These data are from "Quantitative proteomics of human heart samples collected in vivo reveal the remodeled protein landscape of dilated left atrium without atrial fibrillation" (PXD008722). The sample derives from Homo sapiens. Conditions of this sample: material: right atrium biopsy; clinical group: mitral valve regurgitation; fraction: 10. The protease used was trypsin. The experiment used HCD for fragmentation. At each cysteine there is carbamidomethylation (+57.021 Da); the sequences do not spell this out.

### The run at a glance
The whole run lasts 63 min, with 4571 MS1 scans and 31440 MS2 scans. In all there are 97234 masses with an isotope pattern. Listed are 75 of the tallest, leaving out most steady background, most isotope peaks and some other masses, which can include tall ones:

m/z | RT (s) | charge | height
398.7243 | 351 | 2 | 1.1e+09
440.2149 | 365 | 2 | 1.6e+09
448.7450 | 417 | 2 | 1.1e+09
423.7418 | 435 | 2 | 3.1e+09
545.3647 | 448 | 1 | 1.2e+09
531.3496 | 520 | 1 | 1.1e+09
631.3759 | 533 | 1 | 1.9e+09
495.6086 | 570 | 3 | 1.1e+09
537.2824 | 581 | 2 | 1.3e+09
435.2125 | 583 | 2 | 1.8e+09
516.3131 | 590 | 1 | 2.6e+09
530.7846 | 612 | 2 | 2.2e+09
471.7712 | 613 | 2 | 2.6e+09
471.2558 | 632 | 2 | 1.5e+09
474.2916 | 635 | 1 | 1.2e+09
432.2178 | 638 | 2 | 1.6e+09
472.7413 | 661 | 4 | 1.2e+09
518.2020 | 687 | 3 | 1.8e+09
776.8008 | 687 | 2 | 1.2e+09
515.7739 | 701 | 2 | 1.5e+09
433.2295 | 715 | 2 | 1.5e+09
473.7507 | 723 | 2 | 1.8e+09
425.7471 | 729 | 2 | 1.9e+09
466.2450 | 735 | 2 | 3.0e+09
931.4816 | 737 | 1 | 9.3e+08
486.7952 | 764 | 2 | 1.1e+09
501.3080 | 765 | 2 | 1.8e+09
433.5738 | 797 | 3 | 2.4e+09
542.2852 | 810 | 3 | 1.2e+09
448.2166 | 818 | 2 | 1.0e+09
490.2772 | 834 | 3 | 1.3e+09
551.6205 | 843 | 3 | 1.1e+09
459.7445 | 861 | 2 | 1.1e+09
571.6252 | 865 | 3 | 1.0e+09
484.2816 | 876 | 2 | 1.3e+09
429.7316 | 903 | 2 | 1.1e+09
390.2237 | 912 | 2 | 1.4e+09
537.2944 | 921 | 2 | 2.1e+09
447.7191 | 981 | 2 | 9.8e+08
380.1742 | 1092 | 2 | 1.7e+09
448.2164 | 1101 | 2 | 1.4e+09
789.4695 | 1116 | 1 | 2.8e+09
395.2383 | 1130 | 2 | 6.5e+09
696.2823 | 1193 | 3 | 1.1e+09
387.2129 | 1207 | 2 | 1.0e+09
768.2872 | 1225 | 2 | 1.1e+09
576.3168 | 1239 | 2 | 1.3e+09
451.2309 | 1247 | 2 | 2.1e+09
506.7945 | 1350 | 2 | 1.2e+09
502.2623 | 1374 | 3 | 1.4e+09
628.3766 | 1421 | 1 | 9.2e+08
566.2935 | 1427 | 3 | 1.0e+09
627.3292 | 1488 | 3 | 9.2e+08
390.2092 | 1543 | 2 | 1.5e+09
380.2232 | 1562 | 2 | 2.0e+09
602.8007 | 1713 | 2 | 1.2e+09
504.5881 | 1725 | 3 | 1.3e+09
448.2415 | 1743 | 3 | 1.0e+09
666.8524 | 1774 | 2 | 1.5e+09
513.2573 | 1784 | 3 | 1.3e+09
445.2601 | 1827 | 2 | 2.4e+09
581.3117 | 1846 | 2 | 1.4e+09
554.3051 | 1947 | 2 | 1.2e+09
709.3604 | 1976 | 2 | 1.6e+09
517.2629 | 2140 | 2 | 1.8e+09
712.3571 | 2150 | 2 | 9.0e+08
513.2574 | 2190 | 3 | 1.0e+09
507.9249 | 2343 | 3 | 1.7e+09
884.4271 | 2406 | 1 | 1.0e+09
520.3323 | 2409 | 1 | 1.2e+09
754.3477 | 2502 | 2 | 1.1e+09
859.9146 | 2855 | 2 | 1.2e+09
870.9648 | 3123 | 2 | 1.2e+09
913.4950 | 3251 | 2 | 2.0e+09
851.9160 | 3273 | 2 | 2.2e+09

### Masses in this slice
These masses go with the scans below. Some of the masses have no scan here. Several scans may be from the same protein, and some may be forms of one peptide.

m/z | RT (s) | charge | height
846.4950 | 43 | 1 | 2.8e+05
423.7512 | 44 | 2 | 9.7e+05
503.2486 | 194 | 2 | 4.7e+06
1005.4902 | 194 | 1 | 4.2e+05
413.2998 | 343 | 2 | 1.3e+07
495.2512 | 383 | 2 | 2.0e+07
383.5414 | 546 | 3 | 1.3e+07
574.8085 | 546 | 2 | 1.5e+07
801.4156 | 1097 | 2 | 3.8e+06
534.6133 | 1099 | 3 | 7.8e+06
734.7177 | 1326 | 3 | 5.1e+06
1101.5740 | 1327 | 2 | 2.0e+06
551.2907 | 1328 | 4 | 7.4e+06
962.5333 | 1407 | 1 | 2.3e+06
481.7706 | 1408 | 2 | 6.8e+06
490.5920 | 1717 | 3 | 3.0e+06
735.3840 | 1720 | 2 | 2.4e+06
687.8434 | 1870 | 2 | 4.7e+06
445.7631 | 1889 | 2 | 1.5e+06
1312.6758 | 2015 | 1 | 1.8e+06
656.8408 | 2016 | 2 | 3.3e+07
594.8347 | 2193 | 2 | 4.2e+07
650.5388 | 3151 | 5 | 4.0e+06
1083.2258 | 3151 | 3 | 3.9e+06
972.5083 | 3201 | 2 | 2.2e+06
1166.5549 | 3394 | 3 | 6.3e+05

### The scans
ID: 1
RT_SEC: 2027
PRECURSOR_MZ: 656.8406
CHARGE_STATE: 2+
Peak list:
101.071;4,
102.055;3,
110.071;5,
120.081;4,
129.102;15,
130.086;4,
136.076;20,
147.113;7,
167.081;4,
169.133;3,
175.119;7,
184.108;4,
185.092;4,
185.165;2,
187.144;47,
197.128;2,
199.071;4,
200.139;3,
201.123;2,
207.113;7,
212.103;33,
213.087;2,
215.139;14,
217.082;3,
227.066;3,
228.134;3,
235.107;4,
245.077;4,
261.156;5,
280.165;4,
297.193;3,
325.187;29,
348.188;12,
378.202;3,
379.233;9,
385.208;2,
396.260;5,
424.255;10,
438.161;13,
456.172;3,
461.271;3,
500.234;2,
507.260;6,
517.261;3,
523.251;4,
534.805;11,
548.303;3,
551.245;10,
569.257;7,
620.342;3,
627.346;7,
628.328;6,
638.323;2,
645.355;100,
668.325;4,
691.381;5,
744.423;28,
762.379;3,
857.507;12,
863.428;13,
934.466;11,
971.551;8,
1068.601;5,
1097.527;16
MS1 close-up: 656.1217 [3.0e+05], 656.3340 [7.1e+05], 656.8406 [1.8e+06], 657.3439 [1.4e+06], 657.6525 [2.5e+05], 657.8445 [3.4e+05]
Ranked matches:
1. EDPNLVPSISNK (high, 99%)
Protein: Cytochrome c oxidase subunit 5B, mitochondrial (COX5B, P10606)
Fragment annotation: 147.113 y1; 261.156 y2; 348.188 y3; 461.271 y4; 548.303 y5; 645.355 y6; 744.423 y7; 857.507 y8; 971.551 y9; 1068.601 y10; 534.805 y10++; 245.077 b2; 456.172 b4; 569.257 b5; 668.325 b6; 129.102 y1-H2O; 130.086 y1-NH3; 627.346 y6-H2O; 628.328 y6-NH3; 227.066 b2-H2O; 438.161 b4-H2O; 551.245 b5-H2O; 102.055 a1; 217.082 a2; 167.081 PS-H2O internal; 169.133 VP-CO internal; 184.108 PN-CO internal; 185.092 PS internal; 197.128 VP internal; 200.139 NL-CO internal; 201.123 SI internal; 212.103 PN internal; 213.087 DP internal; 228.134 NL internal; 325.187 PNL internal; 385.208 PSIS internal; 424.255 PNLV internal

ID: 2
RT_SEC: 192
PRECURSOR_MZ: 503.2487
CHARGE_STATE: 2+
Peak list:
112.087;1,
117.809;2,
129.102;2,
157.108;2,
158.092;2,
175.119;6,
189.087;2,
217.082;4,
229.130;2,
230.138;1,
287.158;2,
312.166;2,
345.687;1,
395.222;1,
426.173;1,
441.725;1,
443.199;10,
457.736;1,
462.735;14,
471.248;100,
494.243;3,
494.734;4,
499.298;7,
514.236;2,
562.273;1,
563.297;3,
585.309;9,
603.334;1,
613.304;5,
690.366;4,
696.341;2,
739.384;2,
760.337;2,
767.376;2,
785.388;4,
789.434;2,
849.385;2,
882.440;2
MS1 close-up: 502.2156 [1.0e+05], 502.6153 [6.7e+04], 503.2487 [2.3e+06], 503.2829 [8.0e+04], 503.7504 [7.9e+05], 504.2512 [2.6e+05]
Ranked matches:
1. RGNDAVM(ox)AR (high, 99%)
Protein: Cytoplasmic aconitate hydratase (ACO1, P21399)
Fragment annotation: 175.119 y1; 563.297 y5; 849.385 y8; 443.199 b4; 514.236 b5; 613.304 b6; 760.337 b7; 157.108 y1-H2O; 158.092 y1-NH3; 229.130 y2-NH3; 499.298 y5-CH4SO; 785.388 y8-CH4SO; 426.173 b4-NH3; 696.341 b7-CH4SO; 767.376 b8-CH4SO; 585.309 a6; 471.248 p-CH4SO++; 494.243 p-H2O++; 494.734 p-NH3++; 112.087 immonium R-NH3

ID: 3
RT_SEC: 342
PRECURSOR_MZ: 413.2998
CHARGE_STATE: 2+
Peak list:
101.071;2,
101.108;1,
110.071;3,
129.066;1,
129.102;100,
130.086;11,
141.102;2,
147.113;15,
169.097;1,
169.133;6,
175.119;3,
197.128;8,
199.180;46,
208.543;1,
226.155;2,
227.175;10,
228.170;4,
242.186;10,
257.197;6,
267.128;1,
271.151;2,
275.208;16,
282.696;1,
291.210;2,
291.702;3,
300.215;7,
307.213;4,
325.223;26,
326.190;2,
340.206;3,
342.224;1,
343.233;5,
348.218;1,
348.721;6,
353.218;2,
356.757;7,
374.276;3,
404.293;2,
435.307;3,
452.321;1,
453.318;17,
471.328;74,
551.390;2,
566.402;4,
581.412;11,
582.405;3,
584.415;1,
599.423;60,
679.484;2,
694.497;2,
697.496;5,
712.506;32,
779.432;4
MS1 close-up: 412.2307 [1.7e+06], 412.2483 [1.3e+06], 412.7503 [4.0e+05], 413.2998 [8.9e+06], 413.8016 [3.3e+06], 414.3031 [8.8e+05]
Ranked matches:
1. ILKPVKK (high, 99%)
Protein: Casein kinase II subunit alpha (CSNK2A1, P68400) (or a close relative)
Fragment annotation: 147.113 y1; 275.208 y2; 374.276 y3; 471.328 y4; 599.423 y5; 300.215 y5++; 712.506 y6; 356.757 y6++; 227.175 b2; 452.321 b4; 551.390 b5; 679.484 b6; 129.102 y1-H2O; 130.086 y1-NH3; 257.197 y2-H2O; 453.318 y4-H2O; 291.702 y5-NH3++; 199.180 a2; 404.293 p-H2O++; 169.133 PV-CO internal; 197.128 PV internal; 226.155 KP internal; 228.170 VK internal; 242.186 LK internal; 325.223 KPV internal; 101.108 immonium K

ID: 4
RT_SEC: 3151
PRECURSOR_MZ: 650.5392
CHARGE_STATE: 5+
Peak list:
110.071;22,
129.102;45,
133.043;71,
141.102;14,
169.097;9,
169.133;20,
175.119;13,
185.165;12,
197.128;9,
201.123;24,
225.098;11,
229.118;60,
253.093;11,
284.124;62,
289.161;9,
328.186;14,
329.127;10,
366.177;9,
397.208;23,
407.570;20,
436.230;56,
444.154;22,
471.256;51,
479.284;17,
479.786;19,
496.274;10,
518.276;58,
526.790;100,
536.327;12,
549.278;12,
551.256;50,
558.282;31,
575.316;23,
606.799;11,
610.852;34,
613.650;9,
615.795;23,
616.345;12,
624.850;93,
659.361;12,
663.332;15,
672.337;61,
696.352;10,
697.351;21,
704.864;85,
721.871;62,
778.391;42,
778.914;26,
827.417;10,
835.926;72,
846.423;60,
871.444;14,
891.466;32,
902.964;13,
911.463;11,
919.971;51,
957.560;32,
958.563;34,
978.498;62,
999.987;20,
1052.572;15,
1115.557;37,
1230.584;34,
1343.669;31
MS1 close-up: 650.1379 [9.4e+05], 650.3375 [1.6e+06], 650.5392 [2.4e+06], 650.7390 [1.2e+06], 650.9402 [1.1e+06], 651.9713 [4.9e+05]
Ranked matches:
1. KLGGDPEKINPVCPADLVIDHSIQVDFNR via the M+2 peak (high, 99%)
Protein: Cytoplasmic aconitate hydratase (ACO1, P21399)
Fragment annotation: 175.119 y1; 289.161 y2; 436.230 y3; 551.256 y4; 891.466 y7; 978.498 y8; 1115.557 y9; 558.282 y9++; 1230.584 y10; 615.795 y10++; 1343.669 y11; 672.337 y11++; 721.871 y12++; 835.926 y14++; 871.444 y15++; 919.971 y16++; 613.650 y16+++; 999.987 y17++; 471.256 b5; 697.351 b7; 1052.572 b10; 526.790 b10++; 575.316 b11++; 624.850 b12++; 704.864 b13++; 846.423 b16++; 902.964 b17++; 549.278 y9-H2O++; 663.332 y11-H2O++; 827.417 y14-NH3++; 911.463 y16-NH3++; 141.102 b3-H2O++; 518.276 b10-NH3++; 696.352 b13-NH3++; 169.097 PA internal; 169.133 PV-CO internal; 197.128 PV internal; 201.123 SI internal; 225.098 HS internal; 229.118 DL internal; 253.093 DH internal; 284.124 PAD internal; 328.186 DLV internal; 329.127 CPA internal; 366.177 IDH internal; 397.208 PADL internal; 444.154 CPAD internal; 496.274 PADLV internal; 110.071 immonium H; 133.043 immonium C(cam)

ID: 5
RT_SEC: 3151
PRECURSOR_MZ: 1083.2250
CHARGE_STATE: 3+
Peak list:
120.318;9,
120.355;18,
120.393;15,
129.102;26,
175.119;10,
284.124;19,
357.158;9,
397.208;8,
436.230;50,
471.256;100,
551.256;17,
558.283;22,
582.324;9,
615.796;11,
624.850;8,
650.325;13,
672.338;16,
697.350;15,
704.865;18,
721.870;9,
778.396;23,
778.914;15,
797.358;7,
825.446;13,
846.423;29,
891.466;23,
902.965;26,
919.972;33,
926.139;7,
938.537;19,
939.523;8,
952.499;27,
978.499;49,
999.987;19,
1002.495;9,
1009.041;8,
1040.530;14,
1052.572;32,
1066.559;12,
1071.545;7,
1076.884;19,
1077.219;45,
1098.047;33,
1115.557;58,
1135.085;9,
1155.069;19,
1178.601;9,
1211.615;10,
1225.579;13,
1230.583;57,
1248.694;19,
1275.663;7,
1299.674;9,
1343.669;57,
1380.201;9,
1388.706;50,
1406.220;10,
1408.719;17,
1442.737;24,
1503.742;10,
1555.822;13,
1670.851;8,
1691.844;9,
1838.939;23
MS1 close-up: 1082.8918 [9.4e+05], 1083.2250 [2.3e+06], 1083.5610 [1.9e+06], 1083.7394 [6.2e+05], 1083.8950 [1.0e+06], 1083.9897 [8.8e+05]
Ranked matches:
1. KLGGDPEKINPVCPADLVIDHSIQVDFNR via the M+1 peak (high, 99%)
Protein: Cytoplasmic aconitate hydratase (ACO1, P21399)
Fragment annotation: 175.119 y1; 436.230 y3; 551.256 y4; 650.325 y5; 891.466 y7; 978.499 y8; 1115.557 y9; 558.283 y9++; 1230.583 y10; 615.796 y10++; 1343.669 y11; 672.338 y11++; 1442.737 y12; 721.870 y12++; 1555.822 y13; 1670.851 y14; 1838.939 y16; 919.972 y16++; 999.987 y17++; 1098.047 y19++; 1155.069 y20++; 1211.615 y21++; 1275.663 y22++; 1388.706 y24++; 1002.495 y27+++; 471.256 b5; 697.350 b7; 825.446 b8; 938.537 b9; 1052.572 b10; 1248.694 b12; 624.850 b12++; 1408.719 b13; 704.865 b13++; 1691.844 b16; 846.423 b16++; 902.965 b17++; 952.499 b18++; 1009.041 b19++; 1066.559 b20++; 1135.085 b21++; 1178.601 b22++; 1406.220 b26++; 1380.201 y24-NH3++; 1076.884 p-H2O+++; 1077.219 p-NH3+++; 284.124 PAD internal; 357.158 PVC internal; 397.208 PADL internal; 582.324 PEKIN internal

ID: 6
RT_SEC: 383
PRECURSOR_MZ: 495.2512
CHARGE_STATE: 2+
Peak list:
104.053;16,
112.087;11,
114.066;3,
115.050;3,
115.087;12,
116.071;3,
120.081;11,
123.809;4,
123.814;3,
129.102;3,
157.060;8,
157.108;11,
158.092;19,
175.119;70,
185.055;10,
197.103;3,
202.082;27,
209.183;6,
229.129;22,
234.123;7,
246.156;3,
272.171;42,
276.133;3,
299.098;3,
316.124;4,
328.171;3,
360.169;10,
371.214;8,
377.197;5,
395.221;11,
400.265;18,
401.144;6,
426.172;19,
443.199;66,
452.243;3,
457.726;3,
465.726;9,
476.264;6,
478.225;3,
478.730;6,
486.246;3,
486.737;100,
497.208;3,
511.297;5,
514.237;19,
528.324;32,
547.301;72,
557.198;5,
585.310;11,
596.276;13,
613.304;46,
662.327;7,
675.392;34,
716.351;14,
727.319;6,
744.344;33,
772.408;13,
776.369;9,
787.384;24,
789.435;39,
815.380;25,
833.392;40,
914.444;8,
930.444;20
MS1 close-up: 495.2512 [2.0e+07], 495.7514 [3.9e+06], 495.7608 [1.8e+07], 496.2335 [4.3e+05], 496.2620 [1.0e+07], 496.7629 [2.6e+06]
Compared with scan 2, the neutral mass is about 16.00 Da lighter. Shared peaks include that scan's b4, b5, b6 and y1. Shifted by that mass: that scan's b7 to 744.344, y5 to 547.301, y8 to 833.392.
Ranked matches:
1. RGNDAVMAR (high, 99%)
Protein: Cytoplasmic aconitate hydratase (ACO1, P21399)
Fragment annotation: 175.119 y1; 246.156 y2; 377.197 y3; 476.264 y4; 547.301 y5; 662.327 y6; 776.369 y7; 833.392 y8; 328.171 b3; 443.199 b4; 514.237 b5; 613.304 b6; 744.344 b7; 815.380 b8; 157.108 y1-H2O; 158.092 y1-NH3; 229.129 y2-NH3; 360.169 y3-NH3; 197.103 b2-NH3; 426.172 b4-NH3; 497.208 b5-NH3; 596.276 b6-NH3; 727.319 b7-NH3; 585.310 a6; 716.351 a7; 787.384 a8; 486.246 p-H2O++; 486.737 p-NH3++; 104.053 immonium M; 112.087 immonium R-NH3
Probable co-eluting peptide: SNNFQKPR (2+), giving 202.082 b2; 272.171 y2; 316.124 b3; 400.265 y3; 528.324 y4; 675.392 y5; 789.435 y6

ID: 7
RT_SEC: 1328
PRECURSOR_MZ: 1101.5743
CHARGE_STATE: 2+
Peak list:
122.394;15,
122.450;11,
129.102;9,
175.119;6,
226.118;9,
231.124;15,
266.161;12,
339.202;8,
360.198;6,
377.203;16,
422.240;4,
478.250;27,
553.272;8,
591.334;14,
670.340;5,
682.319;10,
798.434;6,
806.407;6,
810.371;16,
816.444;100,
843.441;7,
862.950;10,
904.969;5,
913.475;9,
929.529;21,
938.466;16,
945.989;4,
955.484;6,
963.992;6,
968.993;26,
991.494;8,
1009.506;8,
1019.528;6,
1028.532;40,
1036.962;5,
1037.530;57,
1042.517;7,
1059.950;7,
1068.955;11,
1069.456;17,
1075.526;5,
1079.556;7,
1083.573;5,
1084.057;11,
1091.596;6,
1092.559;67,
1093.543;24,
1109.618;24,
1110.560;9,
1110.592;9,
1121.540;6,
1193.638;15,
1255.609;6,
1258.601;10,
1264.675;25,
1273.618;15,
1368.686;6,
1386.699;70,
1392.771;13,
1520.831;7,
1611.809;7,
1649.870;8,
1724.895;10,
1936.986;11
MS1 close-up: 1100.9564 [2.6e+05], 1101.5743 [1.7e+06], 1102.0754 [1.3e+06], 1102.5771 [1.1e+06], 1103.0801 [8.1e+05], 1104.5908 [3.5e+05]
Ranked matches:
1. KHGTEEQKATYLPQLTTEK (high, 99%)
Protein: Short/branched chain specific acyl-CoA dehydrogenase, mitochondrial (ACADSB, P45954)
Fragment annotation: 377.203 y3; 478.250 y4; 591.334 y5; 816.444 y7; 929.529 y8; 1193.638 y10; 1264.675 y11; 1392.771 y12; 1520.831 y13; 1649.870 y14; 1936.986 y17; 968.993 y17++; 1037.530 y18++; 266.161 b2; 553.272 b5; 682.319 b6; 810.371 b7; 938.466 b8; 1009.506 b9; 1110.560 b10; 1273.618 b11; 1386.699 b12; 1611.809 b14; 806.407 b14++; 1724.895 b15; 862.950 b15++; 913.475 b16++; 963.992 b17++; 129.102 y1-H2O; 798.434 y7-H2O; 991.494 b9-H2O; 1255.609 b11-H2O; 1368.686 b12-H2O; 904.969 b16-NH3++; 955.484 b17-NH3++; 1092.559 p-H2O++; 226.118 PQ internal; 339.202 LPQ internal; 670.340 PQLTTE internal

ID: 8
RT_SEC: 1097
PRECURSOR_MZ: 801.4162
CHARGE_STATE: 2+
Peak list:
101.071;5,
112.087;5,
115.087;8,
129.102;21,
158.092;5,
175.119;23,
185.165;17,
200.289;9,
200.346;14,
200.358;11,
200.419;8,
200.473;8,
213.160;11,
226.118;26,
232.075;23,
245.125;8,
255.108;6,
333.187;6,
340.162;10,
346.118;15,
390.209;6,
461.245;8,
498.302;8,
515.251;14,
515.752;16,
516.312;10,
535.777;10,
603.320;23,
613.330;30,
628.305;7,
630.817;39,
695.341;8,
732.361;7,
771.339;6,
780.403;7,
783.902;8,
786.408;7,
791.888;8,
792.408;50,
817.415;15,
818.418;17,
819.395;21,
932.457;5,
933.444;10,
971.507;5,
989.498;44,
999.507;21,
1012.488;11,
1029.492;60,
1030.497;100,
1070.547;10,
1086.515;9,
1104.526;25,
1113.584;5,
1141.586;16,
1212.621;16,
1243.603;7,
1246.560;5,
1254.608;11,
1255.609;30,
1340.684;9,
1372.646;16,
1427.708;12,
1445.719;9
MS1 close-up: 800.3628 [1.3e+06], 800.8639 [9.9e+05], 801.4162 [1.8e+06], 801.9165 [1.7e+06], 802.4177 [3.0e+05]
Ranked matches:
1. IVERDGLSEAAAQSR (high, 99%)
Protein: Bifunctional coenzyme A synthase (COASY, Q13057)
Fragment annotation: 175.119 y1; 390.209 y3; 461.245 y4; 603.320 y6; 732.361 y7; 819.395 y8; 989.498 y10; 1104.526 y11; 630.817 y12++; 695.341 y13++; 213.160 b2; 498.302 b4; 613.330 b5; 999.507 b9; 1070.547 b10; 535.777 b10++; 1141.586 b11; 1212.621 b12; 1340.684 b13; 1427.708 b14; 158.092 y1-NH3; 245.125 y2-NH3; 515.251 y5-NH3; 1086.515 y11-H2O; 1243.603 y12-NH3; 1372.646 y13-NH3; 185.165 a2; 1113.584 a11; 792.408 p-H2O++; 101.071 immonium Q; 112.087 immonium R-NH3

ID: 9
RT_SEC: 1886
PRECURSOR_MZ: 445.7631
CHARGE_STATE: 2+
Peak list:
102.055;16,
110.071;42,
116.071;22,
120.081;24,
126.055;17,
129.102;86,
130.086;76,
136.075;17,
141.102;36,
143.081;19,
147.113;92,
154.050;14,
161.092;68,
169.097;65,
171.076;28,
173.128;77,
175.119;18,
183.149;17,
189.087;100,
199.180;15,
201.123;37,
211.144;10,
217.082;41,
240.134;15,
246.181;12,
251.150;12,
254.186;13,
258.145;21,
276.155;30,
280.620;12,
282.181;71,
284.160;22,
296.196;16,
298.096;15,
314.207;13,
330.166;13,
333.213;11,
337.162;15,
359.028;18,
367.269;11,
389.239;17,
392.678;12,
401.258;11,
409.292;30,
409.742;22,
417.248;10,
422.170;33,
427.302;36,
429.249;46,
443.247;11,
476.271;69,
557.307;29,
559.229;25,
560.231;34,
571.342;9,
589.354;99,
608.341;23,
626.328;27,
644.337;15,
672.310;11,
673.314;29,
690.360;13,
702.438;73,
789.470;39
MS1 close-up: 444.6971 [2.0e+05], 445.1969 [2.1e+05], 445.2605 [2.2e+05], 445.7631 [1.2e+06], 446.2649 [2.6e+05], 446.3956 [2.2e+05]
Ranked matches:
1. TSILSLEK (high, 99%)
Protein: Neutral alpha-glucosidase C (GANC, Q8TET4)
Fragment annotation: 147.113 y1; 276.155 y2; 389.239 y3; 476.271 y4; 589.354 y5; 702.438 y6; 789.470 y7; 189.087 b2; 129.102 y1-H2O; 130.086 y1-NH3; 258.145 y2-H2O; 571.342 y5-H2O; 171.076 b2-H2O; 284.160 b3-H2O; 161.092 a2; 296.196 SIL-H2O internal; 314.207 SIL internal; 330.166 SLE internal; 443.247 LSLE internal; 102.055 immonium E

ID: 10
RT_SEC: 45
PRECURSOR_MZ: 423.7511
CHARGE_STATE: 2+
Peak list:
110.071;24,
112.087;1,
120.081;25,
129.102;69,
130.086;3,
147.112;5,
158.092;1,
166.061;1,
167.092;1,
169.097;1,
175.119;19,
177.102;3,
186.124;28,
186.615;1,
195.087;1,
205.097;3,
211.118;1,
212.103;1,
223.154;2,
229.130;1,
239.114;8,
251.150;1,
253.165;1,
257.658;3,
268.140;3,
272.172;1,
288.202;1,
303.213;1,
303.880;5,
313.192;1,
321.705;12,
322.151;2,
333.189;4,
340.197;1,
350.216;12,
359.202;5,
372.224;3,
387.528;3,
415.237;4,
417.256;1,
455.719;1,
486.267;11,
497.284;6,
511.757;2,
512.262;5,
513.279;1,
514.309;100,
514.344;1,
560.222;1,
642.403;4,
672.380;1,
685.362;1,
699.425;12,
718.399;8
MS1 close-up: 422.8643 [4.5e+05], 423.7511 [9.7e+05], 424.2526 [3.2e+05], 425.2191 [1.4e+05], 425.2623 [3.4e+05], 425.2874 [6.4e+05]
Ranked matches:
1. FGKPNKR (high, 99%)
Protein: Hepatoma-derived growth factor (HDGF, P51858) (or a close relative)
Fragment annotation: 175.119 y1; 303.213 y2; 417.256 y3; 514.309 y4; 257.658 y4++; 642.403 y5; 321.705 y5++; 699.425 y6; 350.216 y6++; 205.097 b2; 333.189 b3; 672.380 b6; 158.092 y1-NH3; 497.284 y4-NH3; 313.192 y5-NH3++; 177.102 a2; 415.237 p-NH3++; 186.124 GK internal; 212.103 PN internal; 340.197 KPN internal; 112.087 immonium R-NH3; 120.081 immonium F

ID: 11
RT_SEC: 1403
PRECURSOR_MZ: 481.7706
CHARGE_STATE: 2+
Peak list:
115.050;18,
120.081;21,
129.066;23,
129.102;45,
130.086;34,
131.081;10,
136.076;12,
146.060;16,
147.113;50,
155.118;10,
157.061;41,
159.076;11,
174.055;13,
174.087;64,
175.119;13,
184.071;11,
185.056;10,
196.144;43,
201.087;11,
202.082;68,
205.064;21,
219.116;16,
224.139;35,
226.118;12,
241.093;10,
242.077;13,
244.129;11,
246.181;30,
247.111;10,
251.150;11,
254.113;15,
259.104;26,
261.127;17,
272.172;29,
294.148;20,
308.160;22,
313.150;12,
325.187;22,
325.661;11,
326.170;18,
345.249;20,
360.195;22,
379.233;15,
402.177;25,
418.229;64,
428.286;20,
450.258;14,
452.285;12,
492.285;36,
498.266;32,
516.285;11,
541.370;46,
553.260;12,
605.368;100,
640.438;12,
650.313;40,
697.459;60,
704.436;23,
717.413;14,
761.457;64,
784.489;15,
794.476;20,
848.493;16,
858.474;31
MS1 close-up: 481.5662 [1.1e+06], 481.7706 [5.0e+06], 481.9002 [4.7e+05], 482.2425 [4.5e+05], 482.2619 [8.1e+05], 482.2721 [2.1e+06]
Ranked matches:
1. NSGVLM(ox)VVK (high, 99%)
Protein: COX assembly mitochondrial protein homolog (CMC1, Q7Z7K0)
Fragment annotation: 147.113 y1; 246.181 y2; 345.249 y3; 492.285 y4; 605.368 y5; 704.436 y6; 761.457 y7; 848.493 y8; 202.082 b2; 259.104 b3; 129.102 y1-H2O; 130.086 y1-NH3; 428.286 y4-CH4SO; 541.370 y5-CH4SO; 640.438 y6-CH4SO; 697.459 y7-CH4SO; 784.489 y8-CH4SO; 184.071 b2-H2O; 185.056 b2-NH3; 241.093 b3-H2O; 242.077 b3-NH3; 174.087 a2; 226.118 SGV-H2O internal; 244.129 SGV internal; 360.195 VLM(ox) internal

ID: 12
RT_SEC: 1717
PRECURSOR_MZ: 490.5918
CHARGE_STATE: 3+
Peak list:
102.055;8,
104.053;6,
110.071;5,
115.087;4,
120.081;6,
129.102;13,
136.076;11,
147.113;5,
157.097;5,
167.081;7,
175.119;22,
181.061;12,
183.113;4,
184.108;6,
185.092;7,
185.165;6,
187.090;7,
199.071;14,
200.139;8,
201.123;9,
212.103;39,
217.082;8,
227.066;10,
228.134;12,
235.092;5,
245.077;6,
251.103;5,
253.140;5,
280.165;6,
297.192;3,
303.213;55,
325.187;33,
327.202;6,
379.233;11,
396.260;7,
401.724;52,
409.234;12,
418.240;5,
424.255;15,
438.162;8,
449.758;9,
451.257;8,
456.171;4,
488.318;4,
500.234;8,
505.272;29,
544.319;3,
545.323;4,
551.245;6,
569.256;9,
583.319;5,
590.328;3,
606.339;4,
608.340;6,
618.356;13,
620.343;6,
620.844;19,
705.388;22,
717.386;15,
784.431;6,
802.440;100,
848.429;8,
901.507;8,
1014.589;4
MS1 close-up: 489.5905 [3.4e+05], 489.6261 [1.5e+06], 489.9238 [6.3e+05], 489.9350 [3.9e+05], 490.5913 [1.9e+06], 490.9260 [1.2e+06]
Compared with scan 1, the neutral mass is about 157.09 Da heavier. Shared peaks include scan 1's b2, b4 and b5. Shifted by that mass: scan 1's y2 to 418.240 (y3 here), y3 to 505.272 (y4 here), y4 to 618.356 (y5 here), y5 to 705.388 (y6 here), y6 to 802.440 (y7 here).
Ranked matches:
1. EDPNLVPSISN(deam)KR (high, 99%)
Protein: Cytochrome c oxidase subunit 5B, mitochondrial (COX5B, P10606)
Fragment annotation: 175.119 y1; 303.213 y2; 418.240 y3; 505.272 y4; 253.140 y4++; 618.356 y5; 705.388 y6; 802.440 y7; 401.724 y7++; 901.507 y8; 451.257 y8++; 1014.589 y9; 409.234 y11+++; 245.077 b2; 456.171 b4; 569.256 b5; 784.431 y7-H2O; 227.066 b2-H2O; 438.162 b4-H2O; 551.245 b5-H2O; 102.055 a1; 217.082 a2; 157.097 PS-CO internal; 167.081 PS-H2O internal; 183.113 SI-H2O internal; 184.108 PN-CO internal; 185.092 PS internal; 200.139 NL-CO internal; 201.123 SI internal; 212.103 PN internal; 228.134 NL internal; 325.187 PNL internal; 327.202 NLV internal; 424.255 PNLV internal; 500.234 PSISN(deam) internal; 608.340 PNLVPS internal

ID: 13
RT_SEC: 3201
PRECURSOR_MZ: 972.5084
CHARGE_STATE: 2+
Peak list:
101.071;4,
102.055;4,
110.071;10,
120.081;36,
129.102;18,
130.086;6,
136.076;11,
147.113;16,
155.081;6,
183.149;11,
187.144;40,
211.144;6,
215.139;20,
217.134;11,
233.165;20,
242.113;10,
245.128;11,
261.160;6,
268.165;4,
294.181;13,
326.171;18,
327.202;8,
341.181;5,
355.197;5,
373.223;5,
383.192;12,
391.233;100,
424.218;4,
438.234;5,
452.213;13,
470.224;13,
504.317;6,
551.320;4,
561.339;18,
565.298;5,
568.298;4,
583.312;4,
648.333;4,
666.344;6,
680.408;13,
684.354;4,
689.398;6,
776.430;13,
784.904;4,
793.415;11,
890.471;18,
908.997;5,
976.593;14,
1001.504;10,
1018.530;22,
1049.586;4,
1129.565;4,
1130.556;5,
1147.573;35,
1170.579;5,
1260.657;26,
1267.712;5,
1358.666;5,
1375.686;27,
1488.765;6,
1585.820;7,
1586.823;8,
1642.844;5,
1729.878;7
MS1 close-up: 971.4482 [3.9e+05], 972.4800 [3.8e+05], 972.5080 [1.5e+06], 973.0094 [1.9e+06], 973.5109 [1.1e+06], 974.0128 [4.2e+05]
Ranked matches:
1. TLSGPLDLEQNSQGLPFK (high, 99%)
Protein: Trafficking regulator of GLUT4 1 (TRARG1, Q8IXB3)
Fragment annotation: 147.113 y1; 294.181 y2; 391.233 y3; 504.317 y4; 561.339 y5; 689.398 y6; 776.430 y7; 890.471 y8; 1018.530 y9; 1147.573 y10; 1260.657 y11; 1375.686 y12; 1488.765 y13; 1585.820 y14; 793.415 y14++; 1642.844 y15; 1729.878 y16; 215.139 b2; 684.354 b7; 129.102 y1-H2O; 130.086 y1-NH3; 373.223 y3-H2O; 1001.504 y9-NH3; 1129.565 y10-H2O; 1130.556 y10-NH3; 1358.666 y12-NH3; 784.904 y14-NH3++; 341.181 b4-H2O; 438.234 b5-H2O; 551.320 b6-H2O; 666.344 b7-H2O; 187.144 a2; 155.081 GP internal; 183.149 PL-CO internal; 211.144 PL internal; 217.134 PF-CO internal; 242.113 SGP internal; 245.128 PF internal; 268.165 GPL internal; 326.171 PLD internal; 355.197 LSGP internal; 383.192 GPLD internal; 568.298 PLDLE internal; 101.071 immonium Q; 102.055 immonium E; 120.081 immonium F; 1586.823 y14 M+1

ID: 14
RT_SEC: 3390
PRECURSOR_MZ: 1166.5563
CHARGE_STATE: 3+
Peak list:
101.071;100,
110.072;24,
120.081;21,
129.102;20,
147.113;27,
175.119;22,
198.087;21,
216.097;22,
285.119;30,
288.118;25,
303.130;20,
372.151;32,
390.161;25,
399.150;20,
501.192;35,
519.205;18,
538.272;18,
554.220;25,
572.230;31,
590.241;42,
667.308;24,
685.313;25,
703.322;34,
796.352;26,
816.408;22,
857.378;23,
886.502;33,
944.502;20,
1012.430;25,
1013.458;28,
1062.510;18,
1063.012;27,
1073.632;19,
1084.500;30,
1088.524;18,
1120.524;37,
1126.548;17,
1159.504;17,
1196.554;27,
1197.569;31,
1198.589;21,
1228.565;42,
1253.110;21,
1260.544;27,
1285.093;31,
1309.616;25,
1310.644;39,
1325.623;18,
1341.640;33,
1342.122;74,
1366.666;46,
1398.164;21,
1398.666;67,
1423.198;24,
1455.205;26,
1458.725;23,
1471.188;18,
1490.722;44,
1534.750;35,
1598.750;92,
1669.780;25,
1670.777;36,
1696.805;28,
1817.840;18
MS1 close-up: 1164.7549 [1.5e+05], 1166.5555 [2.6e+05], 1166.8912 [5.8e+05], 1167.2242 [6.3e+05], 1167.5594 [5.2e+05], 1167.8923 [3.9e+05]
Ranked matches:
1. SSQSEALLNITNN(deam)GIHFAPLQTFTDEEM(ox)MIK via the M+1 peak (medium, 70%)
2. SSQSEALLNITN(deam)NGIHFAPLQTFTDEEM(ox)MIK via the M+1 peak (very low, 10%)
3. SSQSEALLN(deam)ITNNGIHFAPLQTFTDEEM(ox)MIK via the M+1 peak (very low, 10%)
Protein: Short/branched chain specific acyl-CoA dehydrogenase, mitochondrial (ACADSB, P45954)
Fragment annotation (first sequence): 147.113 y1; 538.272 y4; 667.308 y5; 796.352 y6; 1012.430 y8; 1159.504 y9; 1260.544 y10; 1598.750 y13; 1669.780 y14; 1062.510 y18++; 303.130 b3; 390.161 b4; 519.205 b5; 590.241 b6; 703.322 b7; 816.408 b8; 129.102 y1-H2O; 1196.554 y10-CH4SO; 1534.750 y13-CH4SO; 1696.805 y30-NH3++; 285.119 b3-H2O; 372.151 b4-H2O; 501.192 b5-H2O; 572.230 b6-H2O; 685.313 b7-H2O; 1471.188 b27-H2O++; 288.118 SEA internal; 101.071 immonium Q; 110.072 immonium H; 120.081 immonium F; 1063.012 y18++ M+1; 1670.777 y14 M+1

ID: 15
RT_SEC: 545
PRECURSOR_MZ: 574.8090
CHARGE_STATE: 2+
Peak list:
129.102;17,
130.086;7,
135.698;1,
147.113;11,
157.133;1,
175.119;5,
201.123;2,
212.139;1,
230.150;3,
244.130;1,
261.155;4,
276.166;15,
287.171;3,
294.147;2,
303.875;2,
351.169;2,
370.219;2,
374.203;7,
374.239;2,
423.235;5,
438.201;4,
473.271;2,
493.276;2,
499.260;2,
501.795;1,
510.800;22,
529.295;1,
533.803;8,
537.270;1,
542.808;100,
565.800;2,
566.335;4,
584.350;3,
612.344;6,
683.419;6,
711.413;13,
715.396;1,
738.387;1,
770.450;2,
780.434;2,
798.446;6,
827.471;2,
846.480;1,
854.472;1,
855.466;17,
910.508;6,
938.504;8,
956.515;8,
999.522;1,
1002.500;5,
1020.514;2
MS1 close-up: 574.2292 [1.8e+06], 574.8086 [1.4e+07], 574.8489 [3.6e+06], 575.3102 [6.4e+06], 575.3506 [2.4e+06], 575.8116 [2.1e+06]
Ranked matches:
1. VNREIVSGM(ox)K (high, 99%)
Protein: Rho GDP-dissociation inhibitor 1 (ARHGDIA, P52565)
Fragment annotation: 147.113 y1; 294.147 y2; 351.169 y3; 438.201 y4; 537.270 y5; 370.219 b3; 499.260 b4; 612.344 b5; 711.413 b6; 798.446 b7; 855.466 b8; 1002.500 b9; 129.102 y1-H2O; 130.086 y1-NH3; 230.150 y2-CH4SO; 287.171 y3-CH4SO; 374.203 y4-CH4SO; 473.271 y5-CH4SO; 715.396 y7-CH4SO; 780.434 b7-H2O; 938.504 b9-CH4SO; 584.350 a5; 683.419 a6; 770.450 a7; 827.471 a8; 542.808 p-CH4SO++; 565.800 p-H2O++; 244.130 VSG internal

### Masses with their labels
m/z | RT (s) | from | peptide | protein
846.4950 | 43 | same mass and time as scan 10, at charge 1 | FGKPNKR | HDGF (or a close relative)
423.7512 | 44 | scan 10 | FGKPNKR | HDGF (or a close relative)
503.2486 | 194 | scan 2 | RGNDAVM(ox)AR | ACO1
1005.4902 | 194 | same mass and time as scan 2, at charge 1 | RGNDAVM(ox)AR | ACO1
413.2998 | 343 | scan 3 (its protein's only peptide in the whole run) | ILKPVKK | CSNK2A1 (or a close relative) (rests on one peptide)
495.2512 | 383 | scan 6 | RGNDAVMAR | ACO1
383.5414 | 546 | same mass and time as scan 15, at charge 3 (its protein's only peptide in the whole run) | VNREIVSGM(ox)K | ARHGDIA (rests on one peptide)
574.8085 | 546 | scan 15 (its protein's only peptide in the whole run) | VNREIVSGM(ox)K | ARHGDIA (rests on one peptide)
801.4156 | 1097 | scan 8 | IVERDGLSEAAAQSR | COASY
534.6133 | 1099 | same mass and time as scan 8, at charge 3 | IVERDGLSEAAAQSR | COASY
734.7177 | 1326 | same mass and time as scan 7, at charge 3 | KHGTEEQKATYLPQLTTEK | ACADSB
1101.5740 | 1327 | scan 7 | KHGTEEQKATYLPQLTTEK | ACADSB
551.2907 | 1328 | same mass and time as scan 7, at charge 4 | KHGTEEQKATYLPQLTTEK | ACADSB
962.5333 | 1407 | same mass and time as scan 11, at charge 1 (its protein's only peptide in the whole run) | NSGVLM(ox)VVK | CMC1 (rests on one peptide)
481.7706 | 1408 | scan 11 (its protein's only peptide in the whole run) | NSGVLM(ox)VVK | CMC1 (rests on one peptide)
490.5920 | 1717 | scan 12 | EDPNLVPSISN(deam)KR | COX5B
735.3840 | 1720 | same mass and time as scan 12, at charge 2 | EDPNLVPSISN(deam)KR | COX5B
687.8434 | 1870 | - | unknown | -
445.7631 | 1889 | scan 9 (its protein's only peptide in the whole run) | TSILSLEK | GANC (rests on one peptide)
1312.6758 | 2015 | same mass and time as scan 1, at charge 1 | EDPNLVPSISNK | COX5B
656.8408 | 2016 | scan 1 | EDPNLVPSISNK | COX5B
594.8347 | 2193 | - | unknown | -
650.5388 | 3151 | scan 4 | KLGGDPEKINPVCPADLVIDHSIQVDFNR via the M+2 peak | ACO1
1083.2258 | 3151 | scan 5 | KLGGDPEKINPVCPADLVIDHSIQVDFNR via the M+1 peak | ACO1
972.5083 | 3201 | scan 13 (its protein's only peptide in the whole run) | TLSGPLDLEQNSQGLPFK | TRARG1 (rests on one peptide)
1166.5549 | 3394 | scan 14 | SSQSEALLNITNN(deam)GIHFAPLQTFTDEEM(ox)MIK via the M+1 peak (uncertain) | ACADSB

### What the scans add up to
- Scans 1 and 12: 2 peptides of Cytochrome c oxidase subunit 5B, mitochondrial (COX5B, P10606). These scans cover residues 75-87 of its 129 residues.
- Scans 2, 4, 5 and 6: 2 peptides of Cytoplasmic aconitate hydratase (ACO1, P21399). These scans cover residues 106-134 and 713-721 of its 889 residues.
- Scans 7 and 14: 2 peptides of Short/branched chain specific acyl-CoA dehydrogenase, mitochondrial (ACADSB, P45954). These scans cover residues 35-65 and 152-170 of its 432 residues.